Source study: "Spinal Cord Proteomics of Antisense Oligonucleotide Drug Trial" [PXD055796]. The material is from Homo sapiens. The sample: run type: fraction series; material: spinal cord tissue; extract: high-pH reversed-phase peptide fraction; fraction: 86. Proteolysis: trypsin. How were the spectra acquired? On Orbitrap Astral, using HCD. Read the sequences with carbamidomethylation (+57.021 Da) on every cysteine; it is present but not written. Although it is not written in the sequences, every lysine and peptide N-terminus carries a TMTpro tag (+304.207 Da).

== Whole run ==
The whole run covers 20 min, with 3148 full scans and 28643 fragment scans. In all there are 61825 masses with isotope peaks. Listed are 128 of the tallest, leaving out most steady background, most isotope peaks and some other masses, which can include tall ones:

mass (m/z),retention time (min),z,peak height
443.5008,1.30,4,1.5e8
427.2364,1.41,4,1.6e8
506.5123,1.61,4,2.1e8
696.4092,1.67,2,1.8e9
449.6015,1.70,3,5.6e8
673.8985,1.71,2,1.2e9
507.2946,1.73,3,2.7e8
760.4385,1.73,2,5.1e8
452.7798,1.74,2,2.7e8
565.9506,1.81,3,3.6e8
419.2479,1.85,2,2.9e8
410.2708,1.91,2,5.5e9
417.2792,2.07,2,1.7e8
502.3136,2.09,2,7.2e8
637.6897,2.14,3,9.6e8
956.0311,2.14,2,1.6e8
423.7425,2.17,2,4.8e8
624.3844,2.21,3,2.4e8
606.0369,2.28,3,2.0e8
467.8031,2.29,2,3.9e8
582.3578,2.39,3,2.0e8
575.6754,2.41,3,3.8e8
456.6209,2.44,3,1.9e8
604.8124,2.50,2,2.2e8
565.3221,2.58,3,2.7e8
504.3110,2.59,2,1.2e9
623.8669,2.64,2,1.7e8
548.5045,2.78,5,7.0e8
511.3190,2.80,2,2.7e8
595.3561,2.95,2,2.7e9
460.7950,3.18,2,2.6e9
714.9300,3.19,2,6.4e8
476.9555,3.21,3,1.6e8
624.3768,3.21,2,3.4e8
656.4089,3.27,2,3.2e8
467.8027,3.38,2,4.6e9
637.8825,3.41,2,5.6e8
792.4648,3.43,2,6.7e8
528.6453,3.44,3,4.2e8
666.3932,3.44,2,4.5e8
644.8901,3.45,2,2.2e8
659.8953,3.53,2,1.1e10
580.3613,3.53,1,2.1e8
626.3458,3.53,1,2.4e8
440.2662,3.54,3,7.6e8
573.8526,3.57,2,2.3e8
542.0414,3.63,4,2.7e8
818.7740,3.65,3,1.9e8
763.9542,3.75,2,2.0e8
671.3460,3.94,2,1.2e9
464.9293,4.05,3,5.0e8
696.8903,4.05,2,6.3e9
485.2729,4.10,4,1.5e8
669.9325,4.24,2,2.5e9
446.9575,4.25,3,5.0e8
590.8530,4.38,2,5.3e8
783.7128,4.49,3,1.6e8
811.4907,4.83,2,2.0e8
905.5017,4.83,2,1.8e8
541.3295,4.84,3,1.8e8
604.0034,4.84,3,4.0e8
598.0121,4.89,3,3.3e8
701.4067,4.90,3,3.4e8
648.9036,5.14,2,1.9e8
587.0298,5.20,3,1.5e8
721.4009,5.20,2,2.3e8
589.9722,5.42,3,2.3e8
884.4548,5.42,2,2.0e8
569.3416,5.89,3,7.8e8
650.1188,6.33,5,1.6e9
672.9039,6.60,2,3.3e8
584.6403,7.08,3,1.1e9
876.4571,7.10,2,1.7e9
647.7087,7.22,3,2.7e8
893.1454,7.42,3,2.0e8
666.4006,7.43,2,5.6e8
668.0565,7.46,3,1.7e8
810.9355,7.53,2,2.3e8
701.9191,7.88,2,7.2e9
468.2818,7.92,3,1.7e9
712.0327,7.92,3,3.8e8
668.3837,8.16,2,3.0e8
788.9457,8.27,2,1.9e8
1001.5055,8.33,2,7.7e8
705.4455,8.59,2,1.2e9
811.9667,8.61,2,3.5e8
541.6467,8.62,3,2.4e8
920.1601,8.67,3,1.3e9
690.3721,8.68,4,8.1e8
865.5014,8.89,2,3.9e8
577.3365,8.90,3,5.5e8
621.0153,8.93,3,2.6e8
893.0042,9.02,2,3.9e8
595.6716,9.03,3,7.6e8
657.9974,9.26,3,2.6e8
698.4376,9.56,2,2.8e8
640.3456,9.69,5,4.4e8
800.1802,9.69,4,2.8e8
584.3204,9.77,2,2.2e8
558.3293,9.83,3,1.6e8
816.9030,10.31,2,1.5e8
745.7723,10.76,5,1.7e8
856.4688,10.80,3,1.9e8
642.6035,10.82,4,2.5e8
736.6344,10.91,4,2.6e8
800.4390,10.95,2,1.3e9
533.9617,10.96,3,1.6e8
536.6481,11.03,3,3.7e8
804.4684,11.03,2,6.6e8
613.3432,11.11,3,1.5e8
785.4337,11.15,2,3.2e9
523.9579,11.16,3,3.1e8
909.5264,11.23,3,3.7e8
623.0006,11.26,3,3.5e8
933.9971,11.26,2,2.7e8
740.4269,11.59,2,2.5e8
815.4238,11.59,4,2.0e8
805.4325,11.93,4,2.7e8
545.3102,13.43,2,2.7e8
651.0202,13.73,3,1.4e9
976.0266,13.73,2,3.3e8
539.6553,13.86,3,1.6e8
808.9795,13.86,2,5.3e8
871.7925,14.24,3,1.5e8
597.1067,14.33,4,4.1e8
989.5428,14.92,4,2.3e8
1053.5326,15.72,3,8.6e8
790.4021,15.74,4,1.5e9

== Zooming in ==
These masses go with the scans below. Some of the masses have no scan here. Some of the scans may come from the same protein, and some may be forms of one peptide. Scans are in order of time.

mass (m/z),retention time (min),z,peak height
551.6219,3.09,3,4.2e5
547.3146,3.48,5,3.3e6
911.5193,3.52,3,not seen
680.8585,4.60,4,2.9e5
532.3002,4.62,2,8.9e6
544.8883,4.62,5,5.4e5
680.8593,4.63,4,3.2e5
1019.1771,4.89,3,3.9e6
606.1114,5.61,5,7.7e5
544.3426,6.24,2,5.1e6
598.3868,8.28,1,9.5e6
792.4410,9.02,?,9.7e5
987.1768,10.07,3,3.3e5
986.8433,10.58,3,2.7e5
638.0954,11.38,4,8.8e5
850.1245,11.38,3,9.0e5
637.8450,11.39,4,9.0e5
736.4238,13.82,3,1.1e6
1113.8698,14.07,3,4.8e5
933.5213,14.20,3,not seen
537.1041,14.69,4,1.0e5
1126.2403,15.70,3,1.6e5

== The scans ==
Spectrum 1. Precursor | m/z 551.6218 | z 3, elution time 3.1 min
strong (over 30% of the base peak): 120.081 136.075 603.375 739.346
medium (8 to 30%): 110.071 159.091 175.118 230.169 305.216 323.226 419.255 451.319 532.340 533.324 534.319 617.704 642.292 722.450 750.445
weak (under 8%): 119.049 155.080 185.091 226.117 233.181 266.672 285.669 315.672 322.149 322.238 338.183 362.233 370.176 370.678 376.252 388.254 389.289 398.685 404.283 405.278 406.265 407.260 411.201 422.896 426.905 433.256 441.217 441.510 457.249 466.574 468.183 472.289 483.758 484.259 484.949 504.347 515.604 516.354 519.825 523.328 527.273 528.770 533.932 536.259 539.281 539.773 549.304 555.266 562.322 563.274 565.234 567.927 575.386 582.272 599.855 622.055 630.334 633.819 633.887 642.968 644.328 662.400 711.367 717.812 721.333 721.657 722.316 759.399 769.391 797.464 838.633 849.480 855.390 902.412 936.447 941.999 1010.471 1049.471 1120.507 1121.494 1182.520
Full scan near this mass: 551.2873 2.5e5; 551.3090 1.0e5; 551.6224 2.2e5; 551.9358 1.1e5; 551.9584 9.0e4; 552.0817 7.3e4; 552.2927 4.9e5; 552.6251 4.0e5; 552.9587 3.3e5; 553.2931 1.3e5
Sequence: NIAFYPSNHER picked at isotope +1 (near certain)
From: Solute carrier family 12 member 4 (SLC12A4, Q9UP95)
Interpreted peaks: 175.118 (y1); 441.217 (y3); 555.266 (y4); 642.292 (y5); 739.346 (y6); 370.176 (y6(2+)); 902.412 (y7); 1049.471 (y8); 1120.507 (y9); 419.255 (b1); 532.340 (b2); 603.375 (b3); 750.445 (b4); 721.333 (y6-H2O); 722.316 (y6-NH3); 504.347 (a2); 575.386 (a3); 722.450 (a4); 185.091 (int PS); 468.183 (int SNHE); 565.234 (int PSNHE); 110.071 (Imm-H); 120.081 (Imm-F); 136.075 (Imm-Y); 370.678 (y6(2+) M+1)

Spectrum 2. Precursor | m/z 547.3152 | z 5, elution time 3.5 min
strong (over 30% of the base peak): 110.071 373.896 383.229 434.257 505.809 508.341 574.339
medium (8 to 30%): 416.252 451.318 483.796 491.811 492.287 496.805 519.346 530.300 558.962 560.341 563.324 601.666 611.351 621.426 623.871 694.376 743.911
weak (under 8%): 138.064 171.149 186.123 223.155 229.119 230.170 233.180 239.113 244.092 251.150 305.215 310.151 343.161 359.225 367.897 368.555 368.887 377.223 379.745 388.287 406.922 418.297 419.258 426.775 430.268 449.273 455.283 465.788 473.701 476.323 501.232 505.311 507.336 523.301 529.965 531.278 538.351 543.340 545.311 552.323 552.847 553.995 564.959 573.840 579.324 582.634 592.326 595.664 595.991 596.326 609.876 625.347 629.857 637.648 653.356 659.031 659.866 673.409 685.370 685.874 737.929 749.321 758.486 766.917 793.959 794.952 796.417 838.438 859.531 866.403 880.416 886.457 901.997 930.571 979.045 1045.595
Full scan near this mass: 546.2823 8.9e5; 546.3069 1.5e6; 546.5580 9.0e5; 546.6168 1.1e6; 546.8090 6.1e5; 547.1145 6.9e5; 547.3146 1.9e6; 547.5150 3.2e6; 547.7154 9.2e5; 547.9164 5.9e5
Sequence: KDGTHVVENVDATHIGK (near certain)
From: Coagulation factor XIII A chain (F13A1, P00488)
Interpreted peaks: 451.318 (y1); 508.341 (y2); 621.426 (y3); 758.486 (y4); 379.745 (y4(2+)); 859.531 (y5); 430.268 (y5(2+)); 930.571 (y6); 465.788 (y6(2+)); 1045.595 (y7); 523.301 (y7(2+)); 629.857 (y9(2+)); 694.376 (y10(2+)); 743.911 (y11(2+)); 426.775 (b2(2+)); 455.283 (b3(2+)); 505.809 (b4(2+)); 574.339 (b5(2+)); 383.229 (b5(3+)); 623.871 (b6(2+)); 416.252 (b6(3+)); 673.409 (b7(2+)); 449.273 (b7(3+)); 737.929 (b8(2+)); 492.287 (b8(3+)); 794.952 (b9(2+)); 530.300 (b9(3+)); 563.324 (b10(3+)); 901.997 (b11(2+)); 601.666 (b11(3+)); 625.347 (b12(3+)); 659.031 (b13(3+)); 685.370 (y10-H2O(2+)); 685.874 (y10-NH3(2+)); 496.805 (b4-H2O(2+)); 979.045 (b13-H2O(2+)); 223.155 (int HI-CO); 229.119 (int VE); 239.113 (int TH); 244.092 (int EN); 251.150 (int HI); 310.151 (int ATH); 343.161 (int VEN); 110.071 (Imm-H); 305.215 (cleaved tag)

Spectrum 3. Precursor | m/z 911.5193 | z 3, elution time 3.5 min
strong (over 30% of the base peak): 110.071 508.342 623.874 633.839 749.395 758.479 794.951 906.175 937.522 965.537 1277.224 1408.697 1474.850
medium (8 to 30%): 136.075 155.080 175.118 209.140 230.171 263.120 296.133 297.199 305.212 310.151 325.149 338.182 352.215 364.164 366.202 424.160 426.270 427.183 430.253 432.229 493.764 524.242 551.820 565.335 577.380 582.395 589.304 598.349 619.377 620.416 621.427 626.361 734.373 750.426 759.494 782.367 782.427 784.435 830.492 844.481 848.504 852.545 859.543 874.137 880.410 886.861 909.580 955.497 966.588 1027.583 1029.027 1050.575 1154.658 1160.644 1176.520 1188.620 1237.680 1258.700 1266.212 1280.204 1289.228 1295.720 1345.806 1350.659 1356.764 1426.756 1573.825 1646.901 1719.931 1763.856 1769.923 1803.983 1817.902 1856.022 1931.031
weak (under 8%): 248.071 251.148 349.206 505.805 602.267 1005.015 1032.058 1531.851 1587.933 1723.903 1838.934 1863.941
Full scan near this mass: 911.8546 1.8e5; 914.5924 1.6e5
Same neutral mass as scan 2, at another charge and at about the same time. The peaks in common include scan 2's b4(2+), b6(2+), b9(2+), y2, y3, y4 and y5.
Sequence: KDGTHVVENVDATHIGK (near certain)
From: Coagulation factor XIII A chain (F13A1, P00488)
Interpreted peaks: 508.342 (y2); 621.427 (y3); 758.479 (y4); 859.543 (y5); 1258.700 (y9); 852.545 (b2); 909.580 (b3); 505.805 (b4(2+)); 623.874 (b6(2+)); 1345.806 (b7); 1474.850 (b8); 794.951 (b9(2+)); 844.481 (b10(2+)); 937.522 (b12(2+)); 1027.583 (y7-H2O); 784.435 (y12-H2O(2+)); 565.335 (b5-H2O(2+)); 1856.022 (b12-H2O); 296.133 (int GTH); 310.151 (int ATH); 338.182 (int THV); 110.071 (Imm-H); 305.212 (cleaved tag)

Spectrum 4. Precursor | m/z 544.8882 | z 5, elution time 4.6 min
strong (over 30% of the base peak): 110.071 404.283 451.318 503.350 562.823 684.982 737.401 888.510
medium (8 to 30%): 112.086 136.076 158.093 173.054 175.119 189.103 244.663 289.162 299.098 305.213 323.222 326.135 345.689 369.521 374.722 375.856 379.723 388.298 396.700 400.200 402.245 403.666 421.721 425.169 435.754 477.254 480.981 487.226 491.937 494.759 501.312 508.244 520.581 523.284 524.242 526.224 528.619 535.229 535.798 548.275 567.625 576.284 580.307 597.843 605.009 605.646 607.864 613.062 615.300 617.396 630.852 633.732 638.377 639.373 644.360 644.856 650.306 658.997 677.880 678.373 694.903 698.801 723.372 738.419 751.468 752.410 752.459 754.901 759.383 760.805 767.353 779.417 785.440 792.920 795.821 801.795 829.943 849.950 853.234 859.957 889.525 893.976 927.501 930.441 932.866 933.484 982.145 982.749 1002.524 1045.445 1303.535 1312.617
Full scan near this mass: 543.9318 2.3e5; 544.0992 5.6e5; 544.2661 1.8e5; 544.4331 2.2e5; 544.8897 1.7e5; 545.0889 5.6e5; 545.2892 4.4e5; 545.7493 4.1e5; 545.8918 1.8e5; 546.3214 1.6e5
Sequence: VVNEGSDGGQSVYHVHLHVLGGR (near certain)
From: Adenosine 5'-monophosphoramidase HINT1 (HINT1, P49773)
Interpreted peaks: 175.119 (y1); 289.162 (y3); 402.245 (y4); 501.312 (y5); 638.377 (y6); 751.468 (y7); 888.510 (y8); 562.823 (y10(2+)); 644.360 (y11(2+)); 737.401 (y13(2+)); 491.937 (y13(3+)); 829.943 (y15(2+)); 658.997 (y19(3+)); 404.283 (b1); 503.350 (b2); 617.396 (b3); 158.093 (y1-NH3); 792.920 (y14-NH3(2+)); 849.950 (y16-NH3(2+)); 785.440 (b5-H2O); 400.200 (int VYH); 487.226 (int SVYH); 110.071 (Imm-H); 112.086 (Imm-R-NH3); 136.076 (Imm-Y); 305.213 (cleaved tag); 644.856 (y11(2+) M+1)

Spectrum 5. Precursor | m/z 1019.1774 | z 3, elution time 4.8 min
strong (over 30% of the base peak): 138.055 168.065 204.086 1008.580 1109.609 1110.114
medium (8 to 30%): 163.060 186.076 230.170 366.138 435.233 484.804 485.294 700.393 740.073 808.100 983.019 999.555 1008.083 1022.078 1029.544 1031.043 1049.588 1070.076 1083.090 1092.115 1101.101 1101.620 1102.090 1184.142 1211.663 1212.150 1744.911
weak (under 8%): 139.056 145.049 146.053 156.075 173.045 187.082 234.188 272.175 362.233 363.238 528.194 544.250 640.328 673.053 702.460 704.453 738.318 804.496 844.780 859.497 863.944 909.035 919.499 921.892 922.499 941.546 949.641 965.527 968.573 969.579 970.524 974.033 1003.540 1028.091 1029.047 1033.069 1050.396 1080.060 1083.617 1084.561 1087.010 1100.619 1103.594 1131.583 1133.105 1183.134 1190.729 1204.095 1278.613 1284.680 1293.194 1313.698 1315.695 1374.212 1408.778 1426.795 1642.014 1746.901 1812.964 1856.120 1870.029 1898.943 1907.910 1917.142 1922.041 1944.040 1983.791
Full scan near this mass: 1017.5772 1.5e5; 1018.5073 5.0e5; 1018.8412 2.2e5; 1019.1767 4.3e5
Sequence: GLNLTEDTYKPR carrying about 1038 Da of N-glycan of unsettled composition, taking the precursor as the M+2 isotope peak (very likely)
From: Galectin-3-binding protein (LGALS3BP, Q08380)
Interpreted peaks: 272.175 (y2); 968.573 (y5); 484.804 (y5(2+)); 1083.617 (y6); 1313.698 (y8); 1426.795 (y9); 362.233 (b1); 702.460 (b4); 1408.778 (y9-H2O); 1029.544 (b7-H2O); 1131.583 (b8-NH3); 138.055 (oxonium HexNAc fragment); 168.065 (oxonium HexNAc-2H2O); 186.076 (oxonium HexNAc-H2O); 204.086 (oxonium HexNAc); 366.138 (oxonium HexHexNAc); 528.194 (oxonium Hex2HexNAc); 740.073 (Y1(3+)); 1008.083 (Y0(2+)); 1109.609 (Y1(2+)); 139.056 (oxonium HexNAc fragment M+1); 1008.580 (Y0(2+) M+1); 1110.114 (Y1(2+) M+1)

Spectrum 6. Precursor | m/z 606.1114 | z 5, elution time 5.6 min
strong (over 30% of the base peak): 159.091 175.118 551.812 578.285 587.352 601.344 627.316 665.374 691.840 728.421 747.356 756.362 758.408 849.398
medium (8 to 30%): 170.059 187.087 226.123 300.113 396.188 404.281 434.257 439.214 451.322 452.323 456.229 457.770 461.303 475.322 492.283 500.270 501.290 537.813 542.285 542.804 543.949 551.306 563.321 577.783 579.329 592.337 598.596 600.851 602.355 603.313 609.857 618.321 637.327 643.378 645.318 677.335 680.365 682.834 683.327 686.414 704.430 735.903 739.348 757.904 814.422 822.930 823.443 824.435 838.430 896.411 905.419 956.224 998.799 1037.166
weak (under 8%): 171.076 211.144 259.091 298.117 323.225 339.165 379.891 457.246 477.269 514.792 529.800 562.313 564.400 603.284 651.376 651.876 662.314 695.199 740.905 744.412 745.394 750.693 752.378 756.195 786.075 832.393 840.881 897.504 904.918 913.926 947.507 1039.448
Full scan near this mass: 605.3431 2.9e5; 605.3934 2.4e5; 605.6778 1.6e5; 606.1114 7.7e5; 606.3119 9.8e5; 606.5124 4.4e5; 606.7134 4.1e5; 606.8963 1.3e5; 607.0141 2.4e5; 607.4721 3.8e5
Sequence: EIRPNSTVQWEEVCRPWVSGHR (near certain)
From: Coagulation factor XIII A chain (F13A1, P00488)
Interpreted peaks: 175.118 (y1); 456.229 (y4); 838.430 (y7); 577.783 (y9(2+)); 627.316 (y10(2+)); 691.840 (y11(2+)); 756.362 (y12(2+)); 849.398 (y13(2+)); 434.257 (b1); 457.770 (b5(2+)); 501.290 (b6(2+)); 551.812 (b7(2+)); 601.344 (b8(2+)); 665.374 (b9(2+)); 758.408 (b10(2+)); 822.930 (b11(2+)); 618.321 (y10-H2O(2+)); 682.834 (y11-H2O(2+)); 683.327 (y11-NH3(2+)); 747.356 (y12-H2O(2+)); 840.881 (y13-NH3(2+)); 904.918 (y14-NH3(2+)); 686.414 (b3-NH3); 897.504 (b5-NH3); 492.283 (b6-H2O(2+)); 542.804 (b7-H2O(2+)); 592.337 (b8-H2O(2+)); 814.422 (b11-NH3(2+)); 259.091 (int EE); 159.091 (Imm-W); 578.285 (y9(2+) M+1)

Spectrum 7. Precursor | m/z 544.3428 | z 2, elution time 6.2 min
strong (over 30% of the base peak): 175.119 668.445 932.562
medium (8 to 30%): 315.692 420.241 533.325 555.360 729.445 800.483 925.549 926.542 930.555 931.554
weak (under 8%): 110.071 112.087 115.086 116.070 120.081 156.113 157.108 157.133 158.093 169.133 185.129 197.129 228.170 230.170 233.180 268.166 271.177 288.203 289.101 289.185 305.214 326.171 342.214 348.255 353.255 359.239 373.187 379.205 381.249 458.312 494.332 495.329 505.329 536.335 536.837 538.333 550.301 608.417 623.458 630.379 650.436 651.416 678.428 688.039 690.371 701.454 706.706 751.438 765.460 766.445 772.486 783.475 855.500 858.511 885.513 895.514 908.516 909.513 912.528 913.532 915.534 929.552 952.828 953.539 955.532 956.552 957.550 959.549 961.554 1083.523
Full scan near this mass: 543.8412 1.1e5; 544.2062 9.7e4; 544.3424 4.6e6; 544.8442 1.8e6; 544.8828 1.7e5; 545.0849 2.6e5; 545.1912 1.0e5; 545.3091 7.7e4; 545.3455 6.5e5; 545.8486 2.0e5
Sequence: DLPVALR (near certain)
From: Angiotensin-converting enzyme (ACE, P12821)
Interpreted peaks: 175.119 (y1); 288.203 (y2); 359.239 (y3); 458.312 (y4); 555.360 (y5); 668.445 (y6); 420.241 (b1); 533.325 (b2); 630.379 (b3); 729.445 (b4); 800.483 (b5); 157.108 (y1-H2O); 158.093 (y1-NH3); 271.177 (y2-NH3); 342.214 (y3-NH3); 538.333 (y5-NH3); 651.416 (y6-NH3); 505.329 (a2); 701.454 (a4); 772.486 (a5); 157.133 (int AL-CO); 169.133 (int PV-CO); 185.129 (int AL); 197.129 (int PV); 268.166 (int PVA); 381.249 (int LPVA); 112.087 (Imm-R-NH3); 305.214 (cleaved tag)

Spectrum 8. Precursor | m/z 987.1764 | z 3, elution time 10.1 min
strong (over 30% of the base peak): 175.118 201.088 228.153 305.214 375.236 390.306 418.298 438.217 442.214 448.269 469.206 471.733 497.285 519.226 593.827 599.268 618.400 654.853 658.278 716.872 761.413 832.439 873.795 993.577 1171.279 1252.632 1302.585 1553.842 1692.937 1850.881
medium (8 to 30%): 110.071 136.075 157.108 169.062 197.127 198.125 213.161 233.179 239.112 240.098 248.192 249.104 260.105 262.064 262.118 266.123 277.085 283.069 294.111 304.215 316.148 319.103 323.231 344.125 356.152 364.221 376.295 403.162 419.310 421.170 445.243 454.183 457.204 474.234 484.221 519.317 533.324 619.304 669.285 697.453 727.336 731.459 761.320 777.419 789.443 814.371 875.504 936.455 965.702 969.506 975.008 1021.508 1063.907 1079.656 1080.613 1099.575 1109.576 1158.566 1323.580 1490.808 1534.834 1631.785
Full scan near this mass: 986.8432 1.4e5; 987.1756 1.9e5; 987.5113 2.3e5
Sequence: IPMDIM[+15.9949]EQQPFLSDSKPSDR picked at isotope +1 (toss-up)
From: Electrogenic sodium bicarbonate cotransporter 1 (SLC4A4, Q9Y6R1), if the peptide is right
Interpreted peaks: 175.118 (y1); 474.234 (y4); 993.577 (y6); 497.285 (y6(2+)); 654.853 (y9(2+)); 969.506 (y14(2+)); 1099.575 (y16(2+)); 418.298 (b1); 761.413 (b4); 157.108 (y1-H2O); 457.204 (y4-NH3); 1534.834 (y11-H2O); 832.439 (y12-NH3(2+)); 390.306 (a1); 618.400 (a3); 316.148 (int LSD); 344.125 (int PMD); 445.243 (int PFLS); 305.214 (cleaved tag)

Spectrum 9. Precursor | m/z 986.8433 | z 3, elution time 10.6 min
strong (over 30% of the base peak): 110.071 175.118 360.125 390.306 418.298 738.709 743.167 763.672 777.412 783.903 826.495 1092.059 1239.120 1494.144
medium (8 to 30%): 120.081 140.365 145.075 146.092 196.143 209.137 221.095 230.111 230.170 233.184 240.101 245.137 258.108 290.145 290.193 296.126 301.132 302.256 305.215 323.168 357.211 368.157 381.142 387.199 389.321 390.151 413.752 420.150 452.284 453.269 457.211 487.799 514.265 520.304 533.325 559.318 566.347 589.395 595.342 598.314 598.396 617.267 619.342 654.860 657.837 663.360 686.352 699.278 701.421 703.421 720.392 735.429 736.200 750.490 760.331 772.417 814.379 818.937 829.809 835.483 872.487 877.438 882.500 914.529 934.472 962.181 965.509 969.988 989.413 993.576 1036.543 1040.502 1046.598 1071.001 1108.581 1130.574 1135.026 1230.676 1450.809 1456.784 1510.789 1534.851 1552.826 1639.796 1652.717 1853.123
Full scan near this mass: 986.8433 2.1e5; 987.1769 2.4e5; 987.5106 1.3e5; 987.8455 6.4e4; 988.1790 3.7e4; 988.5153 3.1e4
Sequence: IPM[+15.9949]DIMEQQPFLSDSKPSDR (very likely)
From: Electrogenic sodium bicarbonate cotransporter 1 (SLC4A4, Q9Y6R1)
Interpreted peaks: 175.118 (y1); 290.145 (y2); 1108.581 (y7); 598.314 (y8(2+)); 654.860 (y9(2+)); 1552.826 (y11); 418.298 (b1); 777.412 (b4); 826.495 (b5-CH4SO); 872.487 (b5-H2O); 390.306 (a1); 965.509 (precursor-CH4SO(3+)); 120.081 (Imm-F); 305.215 (cleaved tag)

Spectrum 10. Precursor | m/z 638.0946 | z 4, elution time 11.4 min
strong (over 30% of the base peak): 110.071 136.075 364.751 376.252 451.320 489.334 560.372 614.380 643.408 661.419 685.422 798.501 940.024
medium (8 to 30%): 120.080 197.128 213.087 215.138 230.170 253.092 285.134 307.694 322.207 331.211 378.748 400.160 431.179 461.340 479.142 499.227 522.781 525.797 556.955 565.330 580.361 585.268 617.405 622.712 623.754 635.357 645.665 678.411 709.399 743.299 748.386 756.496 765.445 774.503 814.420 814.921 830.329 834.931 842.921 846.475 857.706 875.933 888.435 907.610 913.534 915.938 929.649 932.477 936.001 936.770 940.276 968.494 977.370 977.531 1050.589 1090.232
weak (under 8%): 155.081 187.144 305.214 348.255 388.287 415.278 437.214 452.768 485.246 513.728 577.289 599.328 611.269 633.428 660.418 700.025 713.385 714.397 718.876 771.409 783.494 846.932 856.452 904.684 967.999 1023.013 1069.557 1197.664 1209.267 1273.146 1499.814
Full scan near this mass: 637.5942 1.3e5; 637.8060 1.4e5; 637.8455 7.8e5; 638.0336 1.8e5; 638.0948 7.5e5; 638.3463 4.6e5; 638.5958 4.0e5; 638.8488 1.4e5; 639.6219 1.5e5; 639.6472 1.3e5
Sequence: AIATLM[+15.9949]SDEVFHDIAYK picked at isotope +1 (near certain)
From: Electrogenic sodium bicarbonate cotransporter 1 (SLC4A4, Q9Y6R1)
Interpreted peaks: 451.320 (y1); 614.380 (y2); 307.694 (y2(2+)); 685.422 (y3); 798.501 (y4); 913.534 (y5); 1050.589 (y6); 525.797 (y6(2+)); 1197.664 (y7); 599.328 (y7(2+)); 713.385 (y9(2+)); 814.420 (y11(2+)); 376.252 (b1); 489.334 (b2); 560.372 (b3); 661.419 (b4); 774.503 (b5); 875.933 (b13(2+)); 932.477 (b14(2+)); 967.999 (b15(2+)); 643.408 (b4-H2O); 756.496 (b5-H2O); 348.255 (a1); 461.340 (a2); 633.428 (a4); 187.144 (int TL-CO); 197.128 (int TL-H2O); 215.138 (int TL); 253.092 (int HD); 285.134 (int FH); 400.160 (int FHD); 431.179 (int SDEV); 437.214 (int HDIA); 479.142 (int M[+15.9949]SDE); 499.227 (int VFHD); 110.071 (Imm-H); 120.080 (Imm-F); 136.075 (Imm-Y); 305.214 (cleaved tag); 814.921 (y11(2+) M+1); 968.494 (b15(2+) M+1)

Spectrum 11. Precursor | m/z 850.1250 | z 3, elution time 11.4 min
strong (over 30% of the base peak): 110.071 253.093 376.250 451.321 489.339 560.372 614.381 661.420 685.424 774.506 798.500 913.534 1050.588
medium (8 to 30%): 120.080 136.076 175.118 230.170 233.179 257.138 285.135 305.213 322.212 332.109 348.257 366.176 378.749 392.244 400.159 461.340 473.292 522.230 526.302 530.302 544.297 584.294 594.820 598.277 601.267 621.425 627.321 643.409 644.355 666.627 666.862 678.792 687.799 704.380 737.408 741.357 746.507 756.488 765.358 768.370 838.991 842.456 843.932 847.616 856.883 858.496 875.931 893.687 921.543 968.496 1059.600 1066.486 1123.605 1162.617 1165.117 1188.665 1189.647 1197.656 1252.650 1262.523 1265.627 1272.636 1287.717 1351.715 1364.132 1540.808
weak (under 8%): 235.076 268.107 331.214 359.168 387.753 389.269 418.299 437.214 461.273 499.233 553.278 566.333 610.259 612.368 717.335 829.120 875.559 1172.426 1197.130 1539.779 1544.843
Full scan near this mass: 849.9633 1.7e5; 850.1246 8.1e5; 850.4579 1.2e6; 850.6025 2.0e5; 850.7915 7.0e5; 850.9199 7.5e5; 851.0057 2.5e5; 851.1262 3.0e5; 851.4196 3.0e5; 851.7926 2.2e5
Sequence: AIATLM[+15.9949]SDEVFHDIAYK (near certain)
From: Electrogenic sodium bicarbonate cotransporter 1 (SLC4A4, Q9Y6R1)
Interpreted peaks: 451.321 (y1); 614.381 (y2); 685.424 (y3); 798.500 (y4); 913.534 (y5); 1050.588 (y6); 1197.656 (y7); 1540.808 (y10); 376.250 (b1); 489.339 (b2); 560.372 (b3); 661.420 (b4); 774.506 (b5); 921.543 (b6); 1123.605 (b8); 1252.650 (b9); 1351.715 (b10); 875.931 (b13(2+)); 704.380 (y9-H2O(2+)); 643.409 (b4-H2O); 756.488 (b5-H2O); 1059.600 (b8-CH4SO); 1287.717 (b10-CH4SO); 348.257 (a1); 461.340 (a2); 746.507 (a5); 235.076 (int M[+15.9949]S); 253.093 (int HD); 257.138 (int FH-CO); 285.135 (int FH); 332.109 (int SDE); 366.176 (int HDI); 400.159 (int FHD); 437.214 (int HDIA); 499.233 (int VFHD); 110.071 (Imm-H); 120.080 (Imm-F); 136.076 (Imm-Y); 305.213 (cleaved tag)

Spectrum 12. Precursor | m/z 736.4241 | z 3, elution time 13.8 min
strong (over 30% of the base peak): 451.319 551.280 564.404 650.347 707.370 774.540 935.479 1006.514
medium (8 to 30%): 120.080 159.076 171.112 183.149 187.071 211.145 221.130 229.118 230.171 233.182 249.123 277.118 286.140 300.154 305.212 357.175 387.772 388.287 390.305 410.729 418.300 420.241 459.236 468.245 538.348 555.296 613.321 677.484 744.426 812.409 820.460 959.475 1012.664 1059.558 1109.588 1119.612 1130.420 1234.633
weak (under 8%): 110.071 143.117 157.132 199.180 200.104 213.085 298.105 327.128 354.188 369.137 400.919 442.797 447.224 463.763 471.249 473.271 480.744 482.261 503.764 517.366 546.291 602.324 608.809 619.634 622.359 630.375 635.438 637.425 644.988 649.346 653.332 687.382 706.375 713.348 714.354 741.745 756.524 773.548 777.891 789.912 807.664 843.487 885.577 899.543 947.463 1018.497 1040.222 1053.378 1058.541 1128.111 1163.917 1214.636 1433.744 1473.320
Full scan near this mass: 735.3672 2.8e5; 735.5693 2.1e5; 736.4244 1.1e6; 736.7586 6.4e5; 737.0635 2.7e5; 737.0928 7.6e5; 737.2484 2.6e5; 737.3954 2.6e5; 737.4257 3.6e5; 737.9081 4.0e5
Sequence: DMVGLDALDAQPLLK (near certain)
From: Angiotensin-converting enzyme (ACE, P12821)
Interpreted peaks: 451.319 (y1); 564.404 (y2); 677.484 (y3); 774.540 (y4); 387.772 (y4(2+)); 420.241 (b1); 551.280 (b2); 650.347 (b3); 707.370 (b4); 820.460 (b5); 935.479 (b6); 1006.514 (b7); 1119.612 (b8); 1234.633 (b9); 1433.744 (b11); 756.524 (y4-H2O); 885.577 (y5-NH3); 622.359 (a3); 143.117 (int GL-CO); 159.076 (int DA-CO); 171.112 (int GL); 183.149 (int PL-CO); 187.071 (int DA); 200.104 (int AQ); 211.145 (int PL); 229.118 (int LD); 286.140 (int GLD); 300.154 (int LDA); 357.175 (int GLDA); 305.212 (cleaved tag)

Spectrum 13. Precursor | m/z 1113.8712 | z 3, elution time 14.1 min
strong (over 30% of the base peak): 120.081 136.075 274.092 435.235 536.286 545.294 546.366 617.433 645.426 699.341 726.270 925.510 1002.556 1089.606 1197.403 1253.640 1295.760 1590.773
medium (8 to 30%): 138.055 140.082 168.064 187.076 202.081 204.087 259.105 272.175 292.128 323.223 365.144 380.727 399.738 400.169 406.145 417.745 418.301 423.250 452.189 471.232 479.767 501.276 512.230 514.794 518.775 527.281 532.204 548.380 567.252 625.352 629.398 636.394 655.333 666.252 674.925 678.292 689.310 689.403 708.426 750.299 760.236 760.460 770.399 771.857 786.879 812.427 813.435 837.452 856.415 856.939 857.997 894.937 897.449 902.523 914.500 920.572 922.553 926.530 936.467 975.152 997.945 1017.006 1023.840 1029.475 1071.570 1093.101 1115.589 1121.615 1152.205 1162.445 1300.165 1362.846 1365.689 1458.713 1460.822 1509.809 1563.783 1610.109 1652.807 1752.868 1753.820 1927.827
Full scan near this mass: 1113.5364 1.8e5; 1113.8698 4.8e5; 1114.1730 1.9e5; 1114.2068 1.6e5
Sequence: IQVDQNSYGEFYGGDCYIILYTYPR picked at isotope +1 (near certain)
From: Scinderin (SCIN, Q9Y6U3)
Interpreted peaks: 272.175 (y2); 435.235 (y3); 536.286 (y4); 699.341 (y5); 812.427 (y6); 925.510 (y7); 1590.773 (y13); 1753.820 (y14); 418.301 (b1); 546.366 (b2); 645.426 (b3); 760.460 (b4); 1002.556 (b6); 1089.606 (b7); 1458.713 (y11-H2O); 786.879 (y13-H2O(2+)); 1071.570 (b7-H2O); 617.433 (a3); 365.144 (int NSY); 120.081 (Imm-F); 136.075 (Imm-Y); 813.435 (y6 M+1)

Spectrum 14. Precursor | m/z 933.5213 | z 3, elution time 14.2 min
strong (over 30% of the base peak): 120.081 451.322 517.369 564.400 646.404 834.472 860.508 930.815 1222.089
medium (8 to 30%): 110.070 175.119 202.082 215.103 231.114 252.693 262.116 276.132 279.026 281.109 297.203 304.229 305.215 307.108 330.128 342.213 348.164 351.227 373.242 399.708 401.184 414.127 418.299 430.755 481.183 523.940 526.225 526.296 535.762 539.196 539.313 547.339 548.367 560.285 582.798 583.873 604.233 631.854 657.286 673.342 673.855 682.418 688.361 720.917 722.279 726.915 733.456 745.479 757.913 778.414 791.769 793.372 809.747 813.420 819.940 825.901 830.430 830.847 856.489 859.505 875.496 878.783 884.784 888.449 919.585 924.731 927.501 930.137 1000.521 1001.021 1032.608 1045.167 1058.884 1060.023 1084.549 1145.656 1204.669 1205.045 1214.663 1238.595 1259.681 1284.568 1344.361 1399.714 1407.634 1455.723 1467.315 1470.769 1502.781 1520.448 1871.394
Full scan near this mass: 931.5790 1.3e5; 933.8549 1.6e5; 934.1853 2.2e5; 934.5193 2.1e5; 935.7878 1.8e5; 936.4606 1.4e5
Sequence: IVEVDVDANSLNSNDVFVLK (near certain)
From: Scinderin (SCIN, Q9Y6U3)
Interpreted peaks: 451.322 (y1); 564.400 (y2); 726.915 (y10(2+)); 418.299 (b1); 517.369 (b2); 646.404 (b3); 745.479 (b4); 860.508 (b5); 1145.656 (b8); 1259.681 (b9); 927.501 (precursor-H2O(3+)); 330.128 (int DVD); 120.081 (Imm-F); 305.215 (cleaved tag)

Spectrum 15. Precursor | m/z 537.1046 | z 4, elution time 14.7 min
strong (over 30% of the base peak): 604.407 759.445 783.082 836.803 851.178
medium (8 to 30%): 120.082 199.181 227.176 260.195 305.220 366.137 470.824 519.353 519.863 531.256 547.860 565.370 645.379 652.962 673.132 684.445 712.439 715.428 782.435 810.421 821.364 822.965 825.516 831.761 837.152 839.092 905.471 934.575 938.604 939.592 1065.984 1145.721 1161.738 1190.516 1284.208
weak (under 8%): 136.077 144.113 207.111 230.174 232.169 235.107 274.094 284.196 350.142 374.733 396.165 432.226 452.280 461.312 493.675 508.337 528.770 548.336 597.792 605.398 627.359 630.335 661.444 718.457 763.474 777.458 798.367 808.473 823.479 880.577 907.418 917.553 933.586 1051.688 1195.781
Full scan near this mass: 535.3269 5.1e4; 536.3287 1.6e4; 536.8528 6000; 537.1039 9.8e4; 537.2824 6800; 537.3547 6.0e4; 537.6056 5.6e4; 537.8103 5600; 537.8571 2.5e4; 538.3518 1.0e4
Sequence: FLFILLGPKGK (near certain)
From: Electrogenic sodium bicarbonate cotransporter 1 (SLC4A4, Q9Y6R1)
Interpreted peaks: 508.337 (y2); 470.824 (y3(2+)); 519.353 (y4(2+)); 547.860 (y5(2+)); 604.407 (y6(2+)); 452.280 (b1); 565.370 (b2); 712.439 (b3); 825.516 (b4); 938.604 (b5); 1051.688 (b6); 684.445 (a3); 284.196 (int LLG); 120.082 (Imm-F)

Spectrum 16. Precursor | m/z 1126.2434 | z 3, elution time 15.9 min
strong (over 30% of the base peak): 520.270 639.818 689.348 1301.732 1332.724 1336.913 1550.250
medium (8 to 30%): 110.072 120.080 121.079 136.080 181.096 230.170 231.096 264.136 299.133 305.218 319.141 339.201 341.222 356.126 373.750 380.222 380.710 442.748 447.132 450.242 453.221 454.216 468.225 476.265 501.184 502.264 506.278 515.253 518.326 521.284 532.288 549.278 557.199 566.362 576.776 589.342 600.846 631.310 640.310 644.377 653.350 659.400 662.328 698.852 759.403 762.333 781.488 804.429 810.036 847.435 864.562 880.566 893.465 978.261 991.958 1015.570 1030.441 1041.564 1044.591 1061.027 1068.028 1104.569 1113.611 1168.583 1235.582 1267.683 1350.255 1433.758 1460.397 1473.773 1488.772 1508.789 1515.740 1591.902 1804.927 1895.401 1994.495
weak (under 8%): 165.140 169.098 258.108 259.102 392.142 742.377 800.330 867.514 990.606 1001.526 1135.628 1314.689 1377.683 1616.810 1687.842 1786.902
Sequence: SELSGNFEQVIVGM[+15.9949]MTPTVLYDVQELR picked at isotope +1 (toss-up); alternatively SELSGNFEQVIVGMM[+15.9949]TPTVLYDVQELR picked at isotope +1 (long shot)
From: Annexin A4 (ANXA4, P09525), if the peptide is right
Interpreted peaks for the leading candidate: 644.377 (y5); 759.403 (y6); 1332.724 (y11); 1433.758 (y12); 1104.569 (y19(2+)); 521.284 (b2); 1168.583 (b8); 1508.789 (b11); 742.377 (y6-NH3); 453.221 (y7-NH3(2+)); 1314.689 (y11-H2O); 847.435 (y14-H2O(2+)); 1377.683 (b10-H2O); 120.080 (Imm-F)

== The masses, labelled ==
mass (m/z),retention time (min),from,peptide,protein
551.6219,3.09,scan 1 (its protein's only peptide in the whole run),NIAFYPSNHER picked at isotope +1,SLC12A4 (rests on one peptide)
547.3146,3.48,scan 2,KDGTHVVENVDATHIGK,F13A1
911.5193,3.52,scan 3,KDGTHVVENVDATHIGK,F13A1
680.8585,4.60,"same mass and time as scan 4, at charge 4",VVNEGSDGGQSVYHVHLHVLGGR,HINT1
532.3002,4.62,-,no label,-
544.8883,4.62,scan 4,VVNEGSDGGQSVYHVHLHVLGGR,HINT1
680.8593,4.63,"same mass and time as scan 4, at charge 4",VVNEGSDGGQSVYHVHLHVLGGR,HINT1
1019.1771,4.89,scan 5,"GLNLTEDTYKPR, glycosylated (about 1038 Da of glycan, composition uncertain), taking the precursor as the M+2 isotope peak",LGALS3BP
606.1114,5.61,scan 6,EIRPNSTVQWEEVCRPWVSGHR,F13A1
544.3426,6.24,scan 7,DLPVALR,ACE
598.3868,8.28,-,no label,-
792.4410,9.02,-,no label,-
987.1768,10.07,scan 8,IPMDIM[+15.9949]EQQPFLSDSKPSDR picked at isotope +1 (uncertain),"SLC4A4, if the peptide is right"
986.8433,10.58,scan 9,IPM[+15.9949]DIMEQQPFLSDSKPSDR,SLC4A4
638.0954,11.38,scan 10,AIATLM[+15.9949]SDEVFHDIAYK picked at isotope +1,SLC4A4
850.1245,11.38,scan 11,AIATLM[+15.9949]SDEVFHDIAYK,SLC4A4
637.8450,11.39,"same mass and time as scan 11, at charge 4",AIATLM[+15.9949]SDEVFHDIAYK,SLC4A4
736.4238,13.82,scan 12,DMVGLDALDAQPLLK,ACE
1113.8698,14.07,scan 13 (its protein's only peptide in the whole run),IQVDQNSYGEFYGGDCYIILYTYPR picked at isotope +1,SCIN (rests on one peptide)
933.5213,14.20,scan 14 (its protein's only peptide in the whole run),IVEVDVDANSLNSNDVFVLK,SCIN (rests on one peptide)
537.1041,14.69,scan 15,FLFILLGPKGK,SLC4A4
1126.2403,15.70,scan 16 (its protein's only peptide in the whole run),SELSGNFEQVIVGM[+15.9949]MTPTVLYDVQELR picked at isotope +1 (only a guess),"ANXA4, if the peptide is right (rests on one peptide)"

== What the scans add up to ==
- Scans 2, 3 and 6: 2 peptides of Coagulation factor XIII A chain (F13A1, P00488). These scans cover residues 447-463 and 683-704 of its 732 residues.
- Scans 7 and 12: 2 peptides of Angiotensin-converting enzyme (ACE, P12821). These scans cover residues 587-601 and 1001-1007 of its 1306 residues.
- Scans 9, 10, 11 and 15: 3 peptides of Electrogenic sodium bicarbonate cotransporter 1 (SLC4A4, Q9Y6R1). These scans cover residues 323-333, 343-359 and 1047-1066 of its 1079 residues. Scan 8 may belong here too.
- Scans 13 and 14: 2 peptides of Scinderin (SCIN, Q9Y6U3). These scans cover residues 409-433 and 525-544 of its 715 residues.